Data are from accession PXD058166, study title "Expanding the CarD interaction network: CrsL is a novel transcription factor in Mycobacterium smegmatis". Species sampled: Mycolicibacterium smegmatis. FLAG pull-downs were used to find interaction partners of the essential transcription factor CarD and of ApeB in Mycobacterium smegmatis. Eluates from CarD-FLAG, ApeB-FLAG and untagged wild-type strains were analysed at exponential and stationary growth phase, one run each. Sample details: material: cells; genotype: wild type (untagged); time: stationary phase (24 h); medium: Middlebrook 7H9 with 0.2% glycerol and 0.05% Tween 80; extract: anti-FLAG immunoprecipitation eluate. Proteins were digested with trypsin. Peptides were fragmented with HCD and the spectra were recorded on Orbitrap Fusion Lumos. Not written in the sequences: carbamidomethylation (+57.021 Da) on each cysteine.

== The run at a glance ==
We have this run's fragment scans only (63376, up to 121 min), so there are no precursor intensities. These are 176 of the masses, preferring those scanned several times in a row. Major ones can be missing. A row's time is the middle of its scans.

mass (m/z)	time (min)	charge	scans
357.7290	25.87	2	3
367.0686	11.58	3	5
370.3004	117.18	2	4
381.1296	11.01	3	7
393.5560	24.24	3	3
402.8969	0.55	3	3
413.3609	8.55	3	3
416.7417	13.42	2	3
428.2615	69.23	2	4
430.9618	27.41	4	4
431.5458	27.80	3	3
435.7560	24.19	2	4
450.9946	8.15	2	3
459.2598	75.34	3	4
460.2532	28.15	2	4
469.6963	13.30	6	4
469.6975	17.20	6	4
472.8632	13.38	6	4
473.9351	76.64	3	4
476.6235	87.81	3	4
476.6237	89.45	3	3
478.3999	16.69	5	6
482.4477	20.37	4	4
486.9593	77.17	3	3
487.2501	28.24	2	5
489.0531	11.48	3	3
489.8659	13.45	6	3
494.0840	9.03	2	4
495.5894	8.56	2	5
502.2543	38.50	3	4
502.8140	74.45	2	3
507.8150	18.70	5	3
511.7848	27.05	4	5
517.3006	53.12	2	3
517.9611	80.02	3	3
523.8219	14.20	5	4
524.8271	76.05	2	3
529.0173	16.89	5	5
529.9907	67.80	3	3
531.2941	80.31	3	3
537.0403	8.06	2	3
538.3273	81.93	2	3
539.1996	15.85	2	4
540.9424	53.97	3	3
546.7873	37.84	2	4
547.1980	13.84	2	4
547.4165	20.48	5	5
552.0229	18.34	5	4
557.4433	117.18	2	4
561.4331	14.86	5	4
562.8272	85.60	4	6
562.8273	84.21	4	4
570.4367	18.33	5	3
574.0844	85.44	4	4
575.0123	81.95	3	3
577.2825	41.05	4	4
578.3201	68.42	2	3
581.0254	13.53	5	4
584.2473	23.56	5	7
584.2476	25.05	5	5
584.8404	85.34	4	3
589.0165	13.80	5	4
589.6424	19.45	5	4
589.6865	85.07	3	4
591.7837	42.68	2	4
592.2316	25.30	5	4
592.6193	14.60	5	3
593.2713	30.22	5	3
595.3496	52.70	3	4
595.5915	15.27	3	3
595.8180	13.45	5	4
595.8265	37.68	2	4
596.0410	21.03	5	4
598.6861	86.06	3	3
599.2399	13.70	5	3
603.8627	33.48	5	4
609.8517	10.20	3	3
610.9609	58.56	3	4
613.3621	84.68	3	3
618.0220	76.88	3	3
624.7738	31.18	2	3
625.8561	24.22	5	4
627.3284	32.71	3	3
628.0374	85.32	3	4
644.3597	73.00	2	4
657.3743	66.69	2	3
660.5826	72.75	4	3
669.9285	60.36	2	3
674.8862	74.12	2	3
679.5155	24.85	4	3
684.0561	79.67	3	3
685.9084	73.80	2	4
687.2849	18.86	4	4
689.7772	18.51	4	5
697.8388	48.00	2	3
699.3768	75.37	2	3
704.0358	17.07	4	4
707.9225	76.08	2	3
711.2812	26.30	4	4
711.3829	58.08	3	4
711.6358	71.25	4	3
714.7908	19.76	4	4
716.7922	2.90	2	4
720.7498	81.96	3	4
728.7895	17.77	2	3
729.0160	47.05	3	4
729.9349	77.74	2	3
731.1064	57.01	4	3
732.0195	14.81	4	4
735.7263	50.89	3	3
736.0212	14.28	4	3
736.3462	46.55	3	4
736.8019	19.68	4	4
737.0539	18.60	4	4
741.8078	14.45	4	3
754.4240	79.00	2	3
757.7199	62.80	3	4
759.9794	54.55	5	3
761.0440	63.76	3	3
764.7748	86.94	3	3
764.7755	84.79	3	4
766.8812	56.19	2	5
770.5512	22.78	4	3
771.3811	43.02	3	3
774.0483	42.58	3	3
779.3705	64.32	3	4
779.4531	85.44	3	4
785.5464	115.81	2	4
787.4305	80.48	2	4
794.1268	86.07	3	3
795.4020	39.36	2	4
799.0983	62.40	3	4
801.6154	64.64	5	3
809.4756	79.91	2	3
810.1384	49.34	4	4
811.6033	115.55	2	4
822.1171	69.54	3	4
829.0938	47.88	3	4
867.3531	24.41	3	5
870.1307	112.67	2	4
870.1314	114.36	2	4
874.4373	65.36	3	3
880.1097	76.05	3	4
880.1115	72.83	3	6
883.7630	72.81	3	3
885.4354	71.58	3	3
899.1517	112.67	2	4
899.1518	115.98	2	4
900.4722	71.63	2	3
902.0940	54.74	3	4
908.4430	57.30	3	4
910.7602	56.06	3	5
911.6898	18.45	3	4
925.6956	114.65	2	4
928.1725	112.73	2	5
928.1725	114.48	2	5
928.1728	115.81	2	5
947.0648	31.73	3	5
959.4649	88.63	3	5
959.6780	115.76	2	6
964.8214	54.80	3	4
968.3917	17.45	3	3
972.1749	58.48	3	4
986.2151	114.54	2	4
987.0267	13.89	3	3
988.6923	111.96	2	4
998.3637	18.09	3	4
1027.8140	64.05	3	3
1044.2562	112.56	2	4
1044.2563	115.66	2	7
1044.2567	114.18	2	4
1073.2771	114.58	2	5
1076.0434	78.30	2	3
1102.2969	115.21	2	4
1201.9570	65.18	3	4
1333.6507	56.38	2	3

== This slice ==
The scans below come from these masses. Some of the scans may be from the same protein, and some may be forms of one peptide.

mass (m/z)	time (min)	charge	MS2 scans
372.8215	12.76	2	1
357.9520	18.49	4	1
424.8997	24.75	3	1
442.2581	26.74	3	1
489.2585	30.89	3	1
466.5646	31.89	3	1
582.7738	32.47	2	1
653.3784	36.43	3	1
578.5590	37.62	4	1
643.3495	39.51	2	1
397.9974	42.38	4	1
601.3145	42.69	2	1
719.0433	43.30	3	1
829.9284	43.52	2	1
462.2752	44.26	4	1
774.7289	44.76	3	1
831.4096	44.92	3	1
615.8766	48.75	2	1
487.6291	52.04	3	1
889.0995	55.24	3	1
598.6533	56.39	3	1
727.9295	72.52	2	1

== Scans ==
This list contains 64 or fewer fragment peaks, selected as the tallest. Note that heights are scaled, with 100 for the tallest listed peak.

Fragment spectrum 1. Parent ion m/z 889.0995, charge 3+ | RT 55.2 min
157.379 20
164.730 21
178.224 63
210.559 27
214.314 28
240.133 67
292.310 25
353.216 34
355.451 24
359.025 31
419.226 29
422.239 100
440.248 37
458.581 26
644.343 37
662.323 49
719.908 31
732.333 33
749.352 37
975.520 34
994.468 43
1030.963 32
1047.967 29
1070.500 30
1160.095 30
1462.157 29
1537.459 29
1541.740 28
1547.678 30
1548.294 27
Explained peaks: none
Top hit: unassigned

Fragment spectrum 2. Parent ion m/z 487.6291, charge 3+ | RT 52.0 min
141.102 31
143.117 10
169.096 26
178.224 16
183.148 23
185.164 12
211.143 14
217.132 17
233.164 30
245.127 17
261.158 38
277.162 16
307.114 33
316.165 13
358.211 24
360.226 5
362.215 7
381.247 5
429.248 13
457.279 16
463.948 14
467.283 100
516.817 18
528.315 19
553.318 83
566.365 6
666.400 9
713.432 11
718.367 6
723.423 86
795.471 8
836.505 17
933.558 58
Explained peaks: [(553.318, "y5"), (277.162, "y5^2"), (666.400, "y6"), (723.423, "y7"), (362.215, "y7^2"), (836.505, "y8"), (933.558, "y9"), (467.283, "y9^2"), (516.817, "y10^2"), (463.948, "y13^3"), (169.096, "b2"), (316.165, "b3"), (429.248, "b4"), (528.315, "b5"), (795.471, "b8"), (141.102, "a2"), (183.148, "internal PL-28"), (211.143, "internal PL"), (217.132, "internal PF-28"), (233.164, "internal FL-28"), (245.127, "internal PF"), (261.158, "internal FL"), (358.211, "internal PFL"), (360.226, "internal FLV"), (381.247, "internal PLGI"), (457.279, "internal PFLV")]
Top hit: APFLVPLGIGAHLR, very strong
Source protein: Zn-dependent hydrolase of the beta-lactamase fold-like protein (MSMEI_5488, I7FSV3)

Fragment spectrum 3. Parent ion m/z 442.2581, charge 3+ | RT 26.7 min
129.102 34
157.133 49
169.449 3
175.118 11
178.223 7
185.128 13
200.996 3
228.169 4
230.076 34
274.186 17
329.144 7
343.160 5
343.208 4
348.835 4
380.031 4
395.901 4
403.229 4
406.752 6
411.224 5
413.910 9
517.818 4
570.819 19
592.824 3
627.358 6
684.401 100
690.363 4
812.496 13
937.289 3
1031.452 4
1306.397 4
Explained peaks: [(175.118, "y1"), (274.186, "y2"), (403.229, "y3"), (684.401, "y6"), (812.496, "y7"), (406.752, "y7^2"), (570.819, "y10^2"), (627.358, "y11^2"), (185.128, "b2"), (157.133, "a2"), (228.169, "internal VK"), (230.076, "internal DN"), (329.144, "internal DNV"), (343.160, "internal LDN"), (411.224, "internal PALE")]
Top hit: ALDNVKPALEVR, very strong
Source protein: Small ribosomal subunit protein uS7 (rpsG, A0QS97)

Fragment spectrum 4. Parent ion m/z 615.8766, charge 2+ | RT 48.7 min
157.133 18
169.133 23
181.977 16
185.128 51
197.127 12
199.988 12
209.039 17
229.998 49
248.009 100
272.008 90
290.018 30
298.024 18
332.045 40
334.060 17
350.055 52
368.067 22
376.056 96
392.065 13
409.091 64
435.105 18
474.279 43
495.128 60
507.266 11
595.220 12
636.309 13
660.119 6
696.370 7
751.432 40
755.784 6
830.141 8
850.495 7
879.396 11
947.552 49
Explained peaks: [(751.432, "y7"), (850.495, "y8"), (947.552, "y9"), (474.279, "y9^2"), (185.128, "b2"), (157.133, "a2")]
Top hit: ALVPVSTVVFAK, strong
Source protein: Polysaccharide biosynthesis protein (MSMEI_5809, I7G9G4)

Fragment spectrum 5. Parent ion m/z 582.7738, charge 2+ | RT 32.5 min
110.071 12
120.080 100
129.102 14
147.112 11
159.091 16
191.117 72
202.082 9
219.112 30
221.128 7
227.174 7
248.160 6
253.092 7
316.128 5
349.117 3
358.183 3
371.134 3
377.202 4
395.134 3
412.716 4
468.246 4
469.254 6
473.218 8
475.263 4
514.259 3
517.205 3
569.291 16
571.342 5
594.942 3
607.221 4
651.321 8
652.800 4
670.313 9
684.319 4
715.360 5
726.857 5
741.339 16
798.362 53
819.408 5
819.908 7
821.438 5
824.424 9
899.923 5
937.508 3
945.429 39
Explained peaks: [(147.112, "y1"), (248.160, "y2"), (468.246, "y4"), (569.291, "y5"), (684.319, "y6"), (741.339, "y7"), (798.362, "y8"), (945.429, "y9"), (473.218, "y9^2"), (219.112, "b2"), (129.102, "y1-18"), (191.117, "a2"), (120.080, "Imm-F")]
Top hit: AFFGGDTGYTK selected as M+1, very strong
Source protein: Zn-dependent hydrolase of the beta-lactamase fold-like protein (MSMEI_5488, I7FSV3)

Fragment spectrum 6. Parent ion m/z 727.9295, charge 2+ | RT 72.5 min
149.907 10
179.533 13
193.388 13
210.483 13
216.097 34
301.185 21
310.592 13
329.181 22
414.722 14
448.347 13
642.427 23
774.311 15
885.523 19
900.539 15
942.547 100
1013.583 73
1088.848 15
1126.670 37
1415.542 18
Explained peaks: [(642.427, "y6"), (885.523, "y8"), (942.547, "y9"), (1013.583, "y10"), (1126.670, "y11"), (216.097, "b3"), (329.181, "b4"), (301.185, "a4")]
Top hit: SAGLLAGGWLLGALR, strong
Source protein: Zn-dependent hydrolase of the beta-lactamase fold-like protein (MSMEI_5488, I7FSV3)

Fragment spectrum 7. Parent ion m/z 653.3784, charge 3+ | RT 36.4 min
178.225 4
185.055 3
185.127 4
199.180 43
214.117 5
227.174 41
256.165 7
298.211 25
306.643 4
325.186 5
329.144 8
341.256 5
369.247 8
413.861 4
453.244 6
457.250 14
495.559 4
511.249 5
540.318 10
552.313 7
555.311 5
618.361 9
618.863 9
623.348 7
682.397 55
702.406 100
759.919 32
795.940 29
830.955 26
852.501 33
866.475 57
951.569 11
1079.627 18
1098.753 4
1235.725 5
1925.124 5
Explained peaks: [(457.250, "y4"), (682.397, "y6"), (852.501, "y8"), (951.569, "y9"), (1079.627, "y10"), (540.318, "y10^2"), (1235.725, "y12"), (618.361, "y12^2"), (702.406, "y14^2"), (759.919, "y15^2"), (830.955, "y17^2"), (866.475, "y18^2"), (227.174, "b2"), (298.211, "b3"), (369.247, "b4"), (555.311, "b6"), (199.180, "a2"), (341.256, "a4"), (185.127, "internal LA"), (214.117, "internal AAA"), (256.165, "internal LAA"), (325.186, "internal PAGV"), (329.144, "internal AAAD"), (453.244, "internal PAGVQ"), (552.313, "internal PAGVQV"), (618.863, "y12^2 M+1")]
Top hit: LLAAADPAGVQVAVPKPGQR, very strong
Source protein: Zn-dependent hydrolase of the beta-lactamase fold-like protein (MSMEI_5488, I7FSV3)

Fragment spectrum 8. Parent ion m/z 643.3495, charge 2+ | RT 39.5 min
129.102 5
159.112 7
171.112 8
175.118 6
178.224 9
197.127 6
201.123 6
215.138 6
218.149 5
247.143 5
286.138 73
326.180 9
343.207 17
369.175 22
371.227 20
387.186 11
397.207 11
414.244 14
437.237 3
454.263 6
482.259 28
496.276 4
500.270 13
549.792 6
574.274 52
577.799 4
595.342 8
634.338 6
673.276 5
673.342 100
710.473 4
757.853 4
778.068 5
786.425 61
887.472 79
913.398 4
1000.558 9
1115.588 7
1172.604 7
Explained peaks: [(175.118, "y1"), (343.207, "y3"), (414.244, "y4"), (574.274, "y5"), (673.342, "y6"), (786.425, "y7"), (887.472, "y8"), (1000.558, "y9"), (1115.588, "y10"), (1172.604, "y11"), (171.112, "b2"), (286.138, "b3"), (500.270, "b5"), (326.180, "y3-17"), (577.799, "y11-18^2"), (482.259, "b5-18"), (595.342, "b6-18"), (634.338, "precursor-18^2"), (197.127, "internal LT-18"), (215.138, "internal LT"), (387.186, "internal GDLT")]
Top hit: IGDLTIVCAPAR, very strong
Source protein: Zn-dependent hydrolase of the beta-lactamase fold-like protein (MSMEI_5488, I7FSV3)

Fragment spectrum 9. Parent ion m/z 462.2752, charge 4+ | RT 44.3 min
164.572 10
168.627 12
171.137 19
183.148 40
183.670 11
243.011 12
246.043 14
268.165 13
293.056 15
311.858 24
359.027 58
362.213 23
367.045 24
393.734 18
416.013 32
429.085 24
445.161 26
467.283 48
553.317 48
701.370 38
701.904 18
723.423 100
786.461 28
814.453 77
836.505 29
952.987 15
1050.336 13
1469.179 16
Relative to scan 2, this peptide measures about 385.21 Da heavier. Recurring here: scan 2's y5, y7, y7^2, y8 and y9^2. Shifted by that mass: scan 2's b3 to 701.370 (b6 here), b4 to 814.453 (b7 here).
Explained peaks: [(553.317, "y5"), (723.423, "y7"), (362.213, "y7^2"), (836.505, "y8"), (467.283, "y9^2"), (311.858, "y9^3"), (701.370, "b6"), (814.453, "b7"), (786.461, "a7"), (268.165, "internal PLG")]
Top hit: TQRAPFLVPLGIGAHLR, strong
Source protein: Zn-dependent hydrolase of the beta-lactamase fold-like protein (MSMEI_5488, I7FSV3)

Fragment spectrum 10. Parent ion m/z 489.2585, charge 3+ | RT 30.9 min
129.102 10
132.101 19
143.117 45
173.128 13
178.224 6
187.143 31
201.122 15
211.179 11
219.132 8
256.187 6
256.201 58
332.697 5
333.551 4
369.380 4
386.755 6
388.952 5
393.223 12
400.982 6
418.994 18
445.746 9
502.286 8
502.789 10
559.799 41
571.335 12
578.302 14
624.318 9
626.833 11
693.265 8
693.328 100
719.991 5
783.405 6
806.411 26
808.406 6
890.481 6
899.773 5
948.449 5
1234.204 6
Explained peaks: [(132.101, "y1"), (219.132, "y2"), (201.122, "b2"), (332.697, "b6^2"), (890.481, "b8"), (445.746, "b8^2"), (502.286, "b9^2"), (559.799, "b10^2"), (624.318, "b11^2"), (173.128, "a2"), (502.789, "b9^2 M+1")]
Top hit: SLVHRAPELDESL, very strong
Source protein: Polysaccharide biosynthesis protein (MSMEI_5809, I7G9G4)

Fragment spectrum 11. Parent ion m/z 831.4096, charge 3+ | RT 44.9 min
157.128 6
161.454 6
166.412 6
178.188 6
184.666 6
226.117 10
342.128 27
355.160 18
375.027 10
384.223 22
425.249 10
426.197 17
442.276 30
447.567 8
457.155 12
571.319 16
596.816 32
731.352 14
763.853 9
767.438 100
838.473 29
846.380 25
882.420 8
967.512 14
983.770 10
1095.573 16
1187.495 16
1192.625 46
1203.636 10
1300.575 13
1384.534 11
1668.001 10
Explained peaks: [(442.276, "y4"), (571.319, "y5"), (767.438, "y7"), (384.223, "y7^2"), (838.473, "y8"), (967.512, "y9"), (1095.573, "y11"), (1192.625, "y12"), (596.816, "y12^2"), (731.352, "b7"), (846.380, "b8"), (1187.495, "b11"), (1300.575, "b12"), (425.249, "y4-17"), (226.117, "internal PGA"), (342.128, "internal DPE"), (355.160, "internal PGAE"), (426.197, "internal PGAEA"), (457.155, "internal DPED")]
Top hit: SDKSEALDPEDLPGAEAPVEPLGR, strong
Source protein: Polysaccharide biosynthesis protein (MSMEI_5809, I7G9G4)

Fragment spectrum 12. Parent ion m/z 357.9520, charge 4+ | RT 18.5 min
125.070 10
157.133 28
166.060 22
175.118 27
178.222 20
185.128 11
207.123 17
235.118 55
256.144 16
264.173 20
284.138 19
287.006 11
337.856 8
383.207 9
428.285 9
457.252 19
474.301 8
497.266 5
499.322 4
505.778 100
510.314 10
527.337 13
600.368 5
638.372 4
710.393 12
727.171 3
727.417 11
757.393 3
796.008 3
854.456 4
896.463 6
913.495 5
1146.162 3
Explained peaks: [(175.118, "y1"), (527.337, "y4"), (264.173, "y4^2"), (727.417, "y6"), (913.495, "y7"), (457.252, "y7^2"), (505.778, "y8^2"), (383.207, "y9^3"), (185.128, "b2"), (510.314, "y4-17"), (638.372, "y5-18"), (710.393, "y6-17"), (896.463, "y7-17"), (497.266, "y8-17^2"), (157.133, "a2"), (207.123, "internal PH-28"), (235.118, "internal PH"), (256.144, "internal PW-28"), (284.138, "internal PW")]
Top hit: LAPHPWAEPVRR, very strong
Source protein: Zn-dependent hydrolase of the beta-lactamase fold-like protein (MSMEI_5488, I7FSV3)

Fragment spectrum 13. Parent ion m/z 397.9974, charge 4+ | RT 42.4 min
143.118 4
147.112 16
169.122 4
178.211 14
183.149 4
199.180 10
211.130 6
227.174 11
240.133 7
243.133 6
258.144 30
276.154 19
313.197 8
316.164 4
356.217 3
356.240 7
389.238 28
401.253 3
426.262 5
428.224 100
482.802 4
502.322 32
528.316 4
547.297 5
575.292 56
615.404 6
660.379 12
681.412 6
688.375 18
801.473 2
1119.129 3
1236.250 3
Compared with scan 2, the neutral mass is about 128.10 Da heavier. Recurring here: that scan's b3 and b5. Shifted by that mass, divided by the ion's charge: scan 2's y5 to 681.412 (y6 here), y7^2 to 426.262 (y8^2 here).
Explained peaks: [(147.112, "y1"), (681.412, "y6"), (426.262, "y8^2"), (482.802, "y9^2"), (316.164, "b3"), (528.316, "b5"), (389.238, "y7-17^2")]
Top hit: APFLVPLGIGAHLRK, strong
Source protein: Zn-dependent hydrolase of the beta-lactamase fold-like protein (MSMEI_5488, I7FSV3)
Looks chimeric with: RGVDFLILEK/3 at m/z 397.24, with y2 276.154, b3 313.197, b4 428.224, y4 502.322, b5 575.292, y5 615.404, b6 688.375

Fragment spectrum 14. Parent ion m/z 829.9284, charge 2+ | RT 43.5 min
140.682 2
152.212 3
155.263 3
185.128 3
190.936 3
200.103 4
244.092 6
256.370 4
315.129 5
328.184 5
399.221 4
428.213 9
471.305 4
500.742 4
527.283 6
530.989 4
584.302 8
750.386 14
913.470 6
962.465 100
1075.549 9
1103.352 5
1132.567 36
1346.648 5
Explained peaks: [(750.386, "y6"), (962.465, "y8"), (1075.549, "y9"), (1132.567, "y10"), (185.128, "b2"), (428.213, "b4"), (527.283, "b5"), (584.302, "b6"), (200.103, "internal AQ"), (244.092, "internal QD"), (315.129, "internal AQD")]
Top hit: LAQDVGIPDNFSQVR, very strong
Source protein: Methanol:N,N-dimethyl-4-nitrosoaniline oxidoreductase (MSMEI_6081, I7GAD7)

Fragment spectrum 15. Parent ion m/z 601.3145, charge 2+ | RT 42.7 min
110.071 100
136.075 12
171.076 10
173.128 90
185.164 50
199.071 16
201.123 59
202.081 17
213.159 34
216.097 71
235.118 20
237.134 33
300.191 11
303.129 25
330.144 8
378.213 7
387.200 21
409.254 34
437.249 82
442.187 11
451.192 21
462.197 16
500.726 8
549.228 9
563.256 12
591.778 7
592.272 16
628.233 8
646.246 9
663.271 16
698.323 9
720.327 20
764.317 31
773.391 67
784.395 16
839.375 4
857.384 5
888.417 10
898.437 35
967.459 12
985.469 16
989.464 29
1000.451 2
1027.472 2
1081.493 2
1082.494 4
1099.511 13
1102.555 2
Explained peaks: [(563.256, "y4"), (773.391, "y6"), (387.200, "y6^2"), (888.417, "y7"), (989.464, "y8"), (1102.555, "y9"), (213.159, "b2"), (185.164, "a2")]
Top hit: VLTDPIWSDR, very strong
Source protein: Zn-dependent hydrolase of the beta-lactamase fold-like protein (MSMEI_5488, I7FSV3)

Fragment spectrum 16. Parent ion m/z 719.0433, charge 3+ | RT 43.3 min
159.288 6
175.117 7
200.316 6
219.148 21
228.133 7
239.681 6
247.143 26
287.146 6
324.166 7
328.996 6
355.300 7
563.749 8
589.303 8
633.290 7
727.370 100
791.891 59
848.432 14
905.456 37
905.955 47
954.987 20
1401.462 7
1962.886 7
Explained peaks: [(175.117, "y1"), (589.303, "y4"), (727.370, "y13^2"), (791.891, "y14^2"), (848.432, "y15^2"), (905.456, "y16^2"), (954.987, "y17^2"), (247.143, "b2"), (219.148, "a2"), (228.133, "internal NI"), (905.955, "y16^2 M+1")]
Top hit: VFVNIEPASPGINLDREER, strong
Source protein: Zn-dependent hydrolase of the beta-lactamase fold-like protein (MSMEI_5488, I7FSV3)

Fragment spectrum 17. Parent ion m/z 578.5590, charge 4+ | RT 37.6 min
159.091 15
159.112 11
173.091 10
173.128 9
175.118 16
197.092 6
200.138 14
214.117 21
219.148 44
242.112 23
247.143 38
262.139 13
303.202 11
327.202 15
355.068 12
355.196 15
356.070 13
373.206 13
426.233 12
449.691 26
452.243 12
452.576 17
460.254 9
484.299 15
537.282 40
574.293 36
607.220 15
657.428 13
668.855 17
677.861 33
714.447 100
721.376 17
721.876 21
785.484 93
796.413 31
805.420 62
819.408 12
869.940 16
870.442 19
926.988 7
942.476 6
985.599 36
Compared with scan 16, this peptide measures about 156.10 Da heavier. Recurring here: scan 16's b2 and y1. Shifted by that mass, divided by the ion's charge: scan 16's y13^2 to 805.420 (y14^2 here), y14^2 to 869.940 (y15^2 here).
Explained peaks: [(175.118, "y1"), (373.206, "y5^2"), (677.861, "y11^2"), (452.243, "y11^3"), (721.376, "y12^2"), (805.420, "y14^2"), (537.282, "y14^3"), (869.940, "y15^2"), (247.143, "b2"), (460.254, "b4"), (668.855, "y11-18^2"), (796.413, "y14-18^2"), (219.148, "a2"), (242.112, "internal SPG"), (327.202, "internal VNI"), (355.196, "internal SPGI"), (452.576, "y11^3 M+1"), (721.876, "y12^2 M+1"), (870.442, "y15^2 M+1")]
Top hit: VFVNIEPASPGINLDREERR, strong
Source protein: Zn-dependent hydrolase of the beta-lactamase fold-like protein (MSMEI_5488, I7FSV3)

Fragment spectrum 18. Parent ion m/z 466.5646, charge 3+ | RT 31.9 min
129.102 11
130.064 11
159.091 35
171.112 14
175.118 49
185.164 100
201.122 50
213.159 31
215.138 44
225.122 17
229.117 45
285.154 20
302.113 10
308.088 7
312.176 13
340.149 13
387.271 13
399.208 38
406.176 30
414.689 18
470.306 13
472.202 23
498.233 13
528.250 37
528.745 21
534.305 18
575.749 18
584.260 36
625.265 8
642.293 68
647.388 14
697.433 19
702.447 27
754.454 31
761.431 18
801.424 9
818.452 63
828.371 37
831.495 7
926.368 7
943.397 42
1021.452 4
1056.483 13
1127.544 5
Explained peaks: [(175.118, "y1"), (312.176, "y2"), (399.208, "y3"), (528.250, "y4"), (642.293, "y5"), (828.371, "y6"), (414.689, "y6^2"), (943.397, "y7"), (472.202, "y7^2"), (1056.483, "y8"), (528.745, "y8^2"), (213.159, "b2"), (625.265, "y5-17"), (406.176, "y6-17^2"), (926.368, "y7-17"), (584.260, "y9-18^2"), (185.164, "a2"), (201.122, "internal VE-28"), (229.117, "internal VE"), (302.113, "internal DW"), (159.091, "Imm-W")]
Top hit: IVELDWNESHR, very strong
Source protein: Zn-dependent hydrolase of the beta-lactamase fold-like protein (MSMEI_5488, I7FSV3)

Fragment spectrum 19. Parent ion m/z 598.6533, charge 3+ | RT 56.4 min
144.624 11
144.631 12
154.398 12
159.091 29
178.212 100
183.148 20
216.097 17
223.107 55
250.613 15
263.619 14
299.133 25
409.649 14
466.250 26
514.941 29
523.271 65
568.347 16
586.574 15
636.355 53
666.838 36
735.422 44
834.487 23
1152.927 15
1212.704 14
Explained peaks: [(466.250, "y4"), (523.271, "y5"), (636.355, "y6"), (735.422, "y7"), (834.487, "y8"), (216.097, "b2"), (299.133, "b3-18"), (159.091, "Imm-W")]
Top hit: NTTLWASWVVIGPGHR, strong
Source protein: Zn-dependent hydrolase of the beta-lactamase fold-like protein (MSMEI_5488, I7FSV3)

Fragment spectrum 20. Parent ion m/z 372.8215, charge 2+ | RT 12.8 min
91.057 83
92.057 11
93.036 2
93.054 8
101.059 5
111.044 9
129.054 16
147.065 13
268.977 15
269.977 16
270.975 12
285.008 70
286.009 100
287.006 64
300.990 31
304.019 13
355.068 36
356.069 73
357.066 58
Explained peaks: none
Top hit: none found

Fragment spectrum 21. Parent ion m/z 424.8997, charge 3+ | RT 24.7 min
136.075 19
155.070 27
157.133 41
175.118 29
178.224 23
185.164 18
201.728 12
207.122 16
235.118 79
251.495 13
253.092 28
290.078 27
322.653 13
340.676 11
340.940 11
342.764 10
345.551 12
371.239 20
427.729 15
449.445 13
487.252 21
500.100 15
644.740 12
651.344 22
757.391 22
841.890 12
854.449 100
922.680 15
Against scan 12, this peptide measures about 156.10 Da lighter. Shared peaks include that scan's y1. Moved by the same mass, divided by the ion's charge: that scan's y4 to 371.239 (y3 here), y7 to 757.391 (y6 here), y8^2 to 427.729 (y7^2 here).
Explained peaks: [(175.118, "y1"), (371.239, "y3"), (757.391, "y6"), (854.449, "y7"), (427.729, "y7^2"), (487.252, "y8-18^2"), (157.133, "a2")]
Top hit: LAPHPWAEPVR, strong
Source protein: Zn-dependent hydrolase of the beta-lactamase fold-like protein (MSMEI_5488, I7FSV3)

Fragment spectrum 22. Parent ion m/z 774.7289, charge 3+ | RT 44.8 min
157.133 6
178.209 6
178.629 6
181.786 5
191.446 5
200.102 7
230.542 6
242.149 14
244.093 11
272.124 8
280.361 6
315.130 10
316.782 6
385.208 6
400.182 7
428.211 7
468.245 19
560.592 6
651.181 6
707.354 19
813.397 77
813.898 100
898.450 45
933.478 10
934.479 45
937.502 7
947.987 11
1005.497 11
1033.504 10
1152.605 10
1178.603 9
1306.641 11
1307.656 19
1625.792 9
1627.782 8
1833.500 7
Explained peaks: [(468.245, "y4"), (937.502, "y8"), (1152.605, "y10"), (707.354, "y12^2"), (1625.792, "y14"), (813.397, "y14^2"), (898.450, "y16^2"), (947.987, "y17^2"), (1005.497, "y18^2"), (428.211, "b4"), (157.133, "a2"), (272.124, "internal DVG"), (315.130, "internal AQD"), (385.208, "internal DVGI"), (400.182, "internal QDVG"), (813.898, "y14^2 M+1")]
Top hit: LAQDVGIPDNFSQVRVDSYAK, strong
Source protein: Methanol:N,N-dimethyl-4-nitrosoaniline oxidoreductase (MSMEI_6081, I7GAD7)

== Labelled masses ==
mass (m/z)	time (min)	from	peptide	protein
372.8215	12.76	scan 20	unassigned	-
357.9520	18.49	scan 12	LAPHPWAEPVRR	Zn-dependent hydrolase of the beta-lactamase fold-like protein (I7FSV3)
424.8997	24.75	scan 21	LAPHPWAEPVR	Zn-dependent hydrolase of the beta-lactamase fold-like protein (I7FSV3)
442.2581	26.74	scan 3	ALDNVKPALEVR	rpsG
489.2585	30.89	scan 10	SLVHRAPELDESL	Polysaccharide biosynthesis protein (I7G9G4)
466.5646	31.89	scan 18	IVELDWNESHR	Zn-dependent hydrolase of the beta-lactamase fold-like protein (I7FSV3)
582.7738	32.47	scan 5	AFFGGDTGYTK selected as M+1	Zn-dependent hydrolase of the beta-lactamase fold-like protein (I7FSV3)
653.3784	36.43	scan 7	LLAAADPAGVQVAVPKPGQR	Zn-dependent hydrolase of the beta-lactamase fold-like protein (I7FSV3)
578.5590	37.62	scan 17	VFVNIEPASPGINLDREERR	Zn-dependent hydrolase of the beta-lactamase fold-like protein (I7FSV3)
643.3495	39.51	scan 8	IGDLTIVCAPAR	Zn-dependent hydrolase of the beta-lactamase fold-like protein (I7FSV3)
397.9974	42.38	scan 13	APFLVPLGIGAHLRK	Zn-dependent hydrolase of the beta-lactamase fold-like protein (I7FSV3)
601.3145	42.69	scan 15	VLTDPIWSDR	Zn-dependent hydrolase of the beta-lactamase fold-like protein (I7FSV3)
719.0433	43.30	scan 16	VFVNIEPASPGINLDREER	Zn-dependent hydrolase of the beta-lactamase fold-like protein (I7FSV3)
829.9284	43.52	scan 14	LAQDVGIPDNFSQVR	Methanol:N,N-dimethyl-4-nitrosoaniline oxidoreductase (I7GAD7)
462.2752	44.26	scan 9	TQRAPFLVPLGIGAHLR	Zn-dependent hydrolase of the beta-lactamase fold-like protein (I7FSV3)
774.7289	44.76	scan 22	LAQDVGIPDNFSQVRVDSYAK	Methanol:N,N-dimethyl-4-nitrosoaniline oxidoreductase (I7GAD7)
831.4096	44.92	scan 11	SDKSEALDPEDLPGAEAPVEPLGR	Polysaccharide biosynthesis protein (I7G9G4)
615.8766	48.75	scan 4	ALVPVSTVVFAK	Polysaccharide biosynthesis protein (I7G9G4)
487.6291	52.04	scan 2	APFLVPLGIGAHLR	Zn-dependent hydrolase of the beta-lactamase fold-like protein (I7FSV3)
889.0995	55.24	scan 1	unassigned	-
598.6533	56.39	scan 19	NTTLWASWVVIGPGHR	Zn-dependent hydrolase of the beta-lactamase fold-like protein (I7FSV3)
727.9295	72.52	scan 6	SAGLLAGGWLLGALR	Zn-dependent hydrolase of the beta-lactamase fold-like protein (I7FSV3)

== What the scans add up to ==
- Scans 2, 5, 6, 7, 8, 9, 12, 13, 15, 16, 17, 18, 19 and 21: 14 peptides of Zn-dependent hydrolase of the beta-lactamase fold-like protein (MSMEI_5488, I7FSV3). These scans cover residues 12-26, 53-72, 126-135, 184-201, 209-231, 241-267 and 326-357 of its 371 residues.
- Scans 4, 10 and 11: 3 peptides of Polysaccharide biosynthesis protein (MSMEI_5809, I7G9G4). These scans cover residues 9-32, 288-299 and 499-511 of its 511 residues.
- Scans 14 and 22: 2 peptides of Methanol:N,N-dimethyl-4-nitrosoaniline oxidoreductase (MSMEI_6081, I7GAD7). These scans cover residues 344-364 of its 423 residues.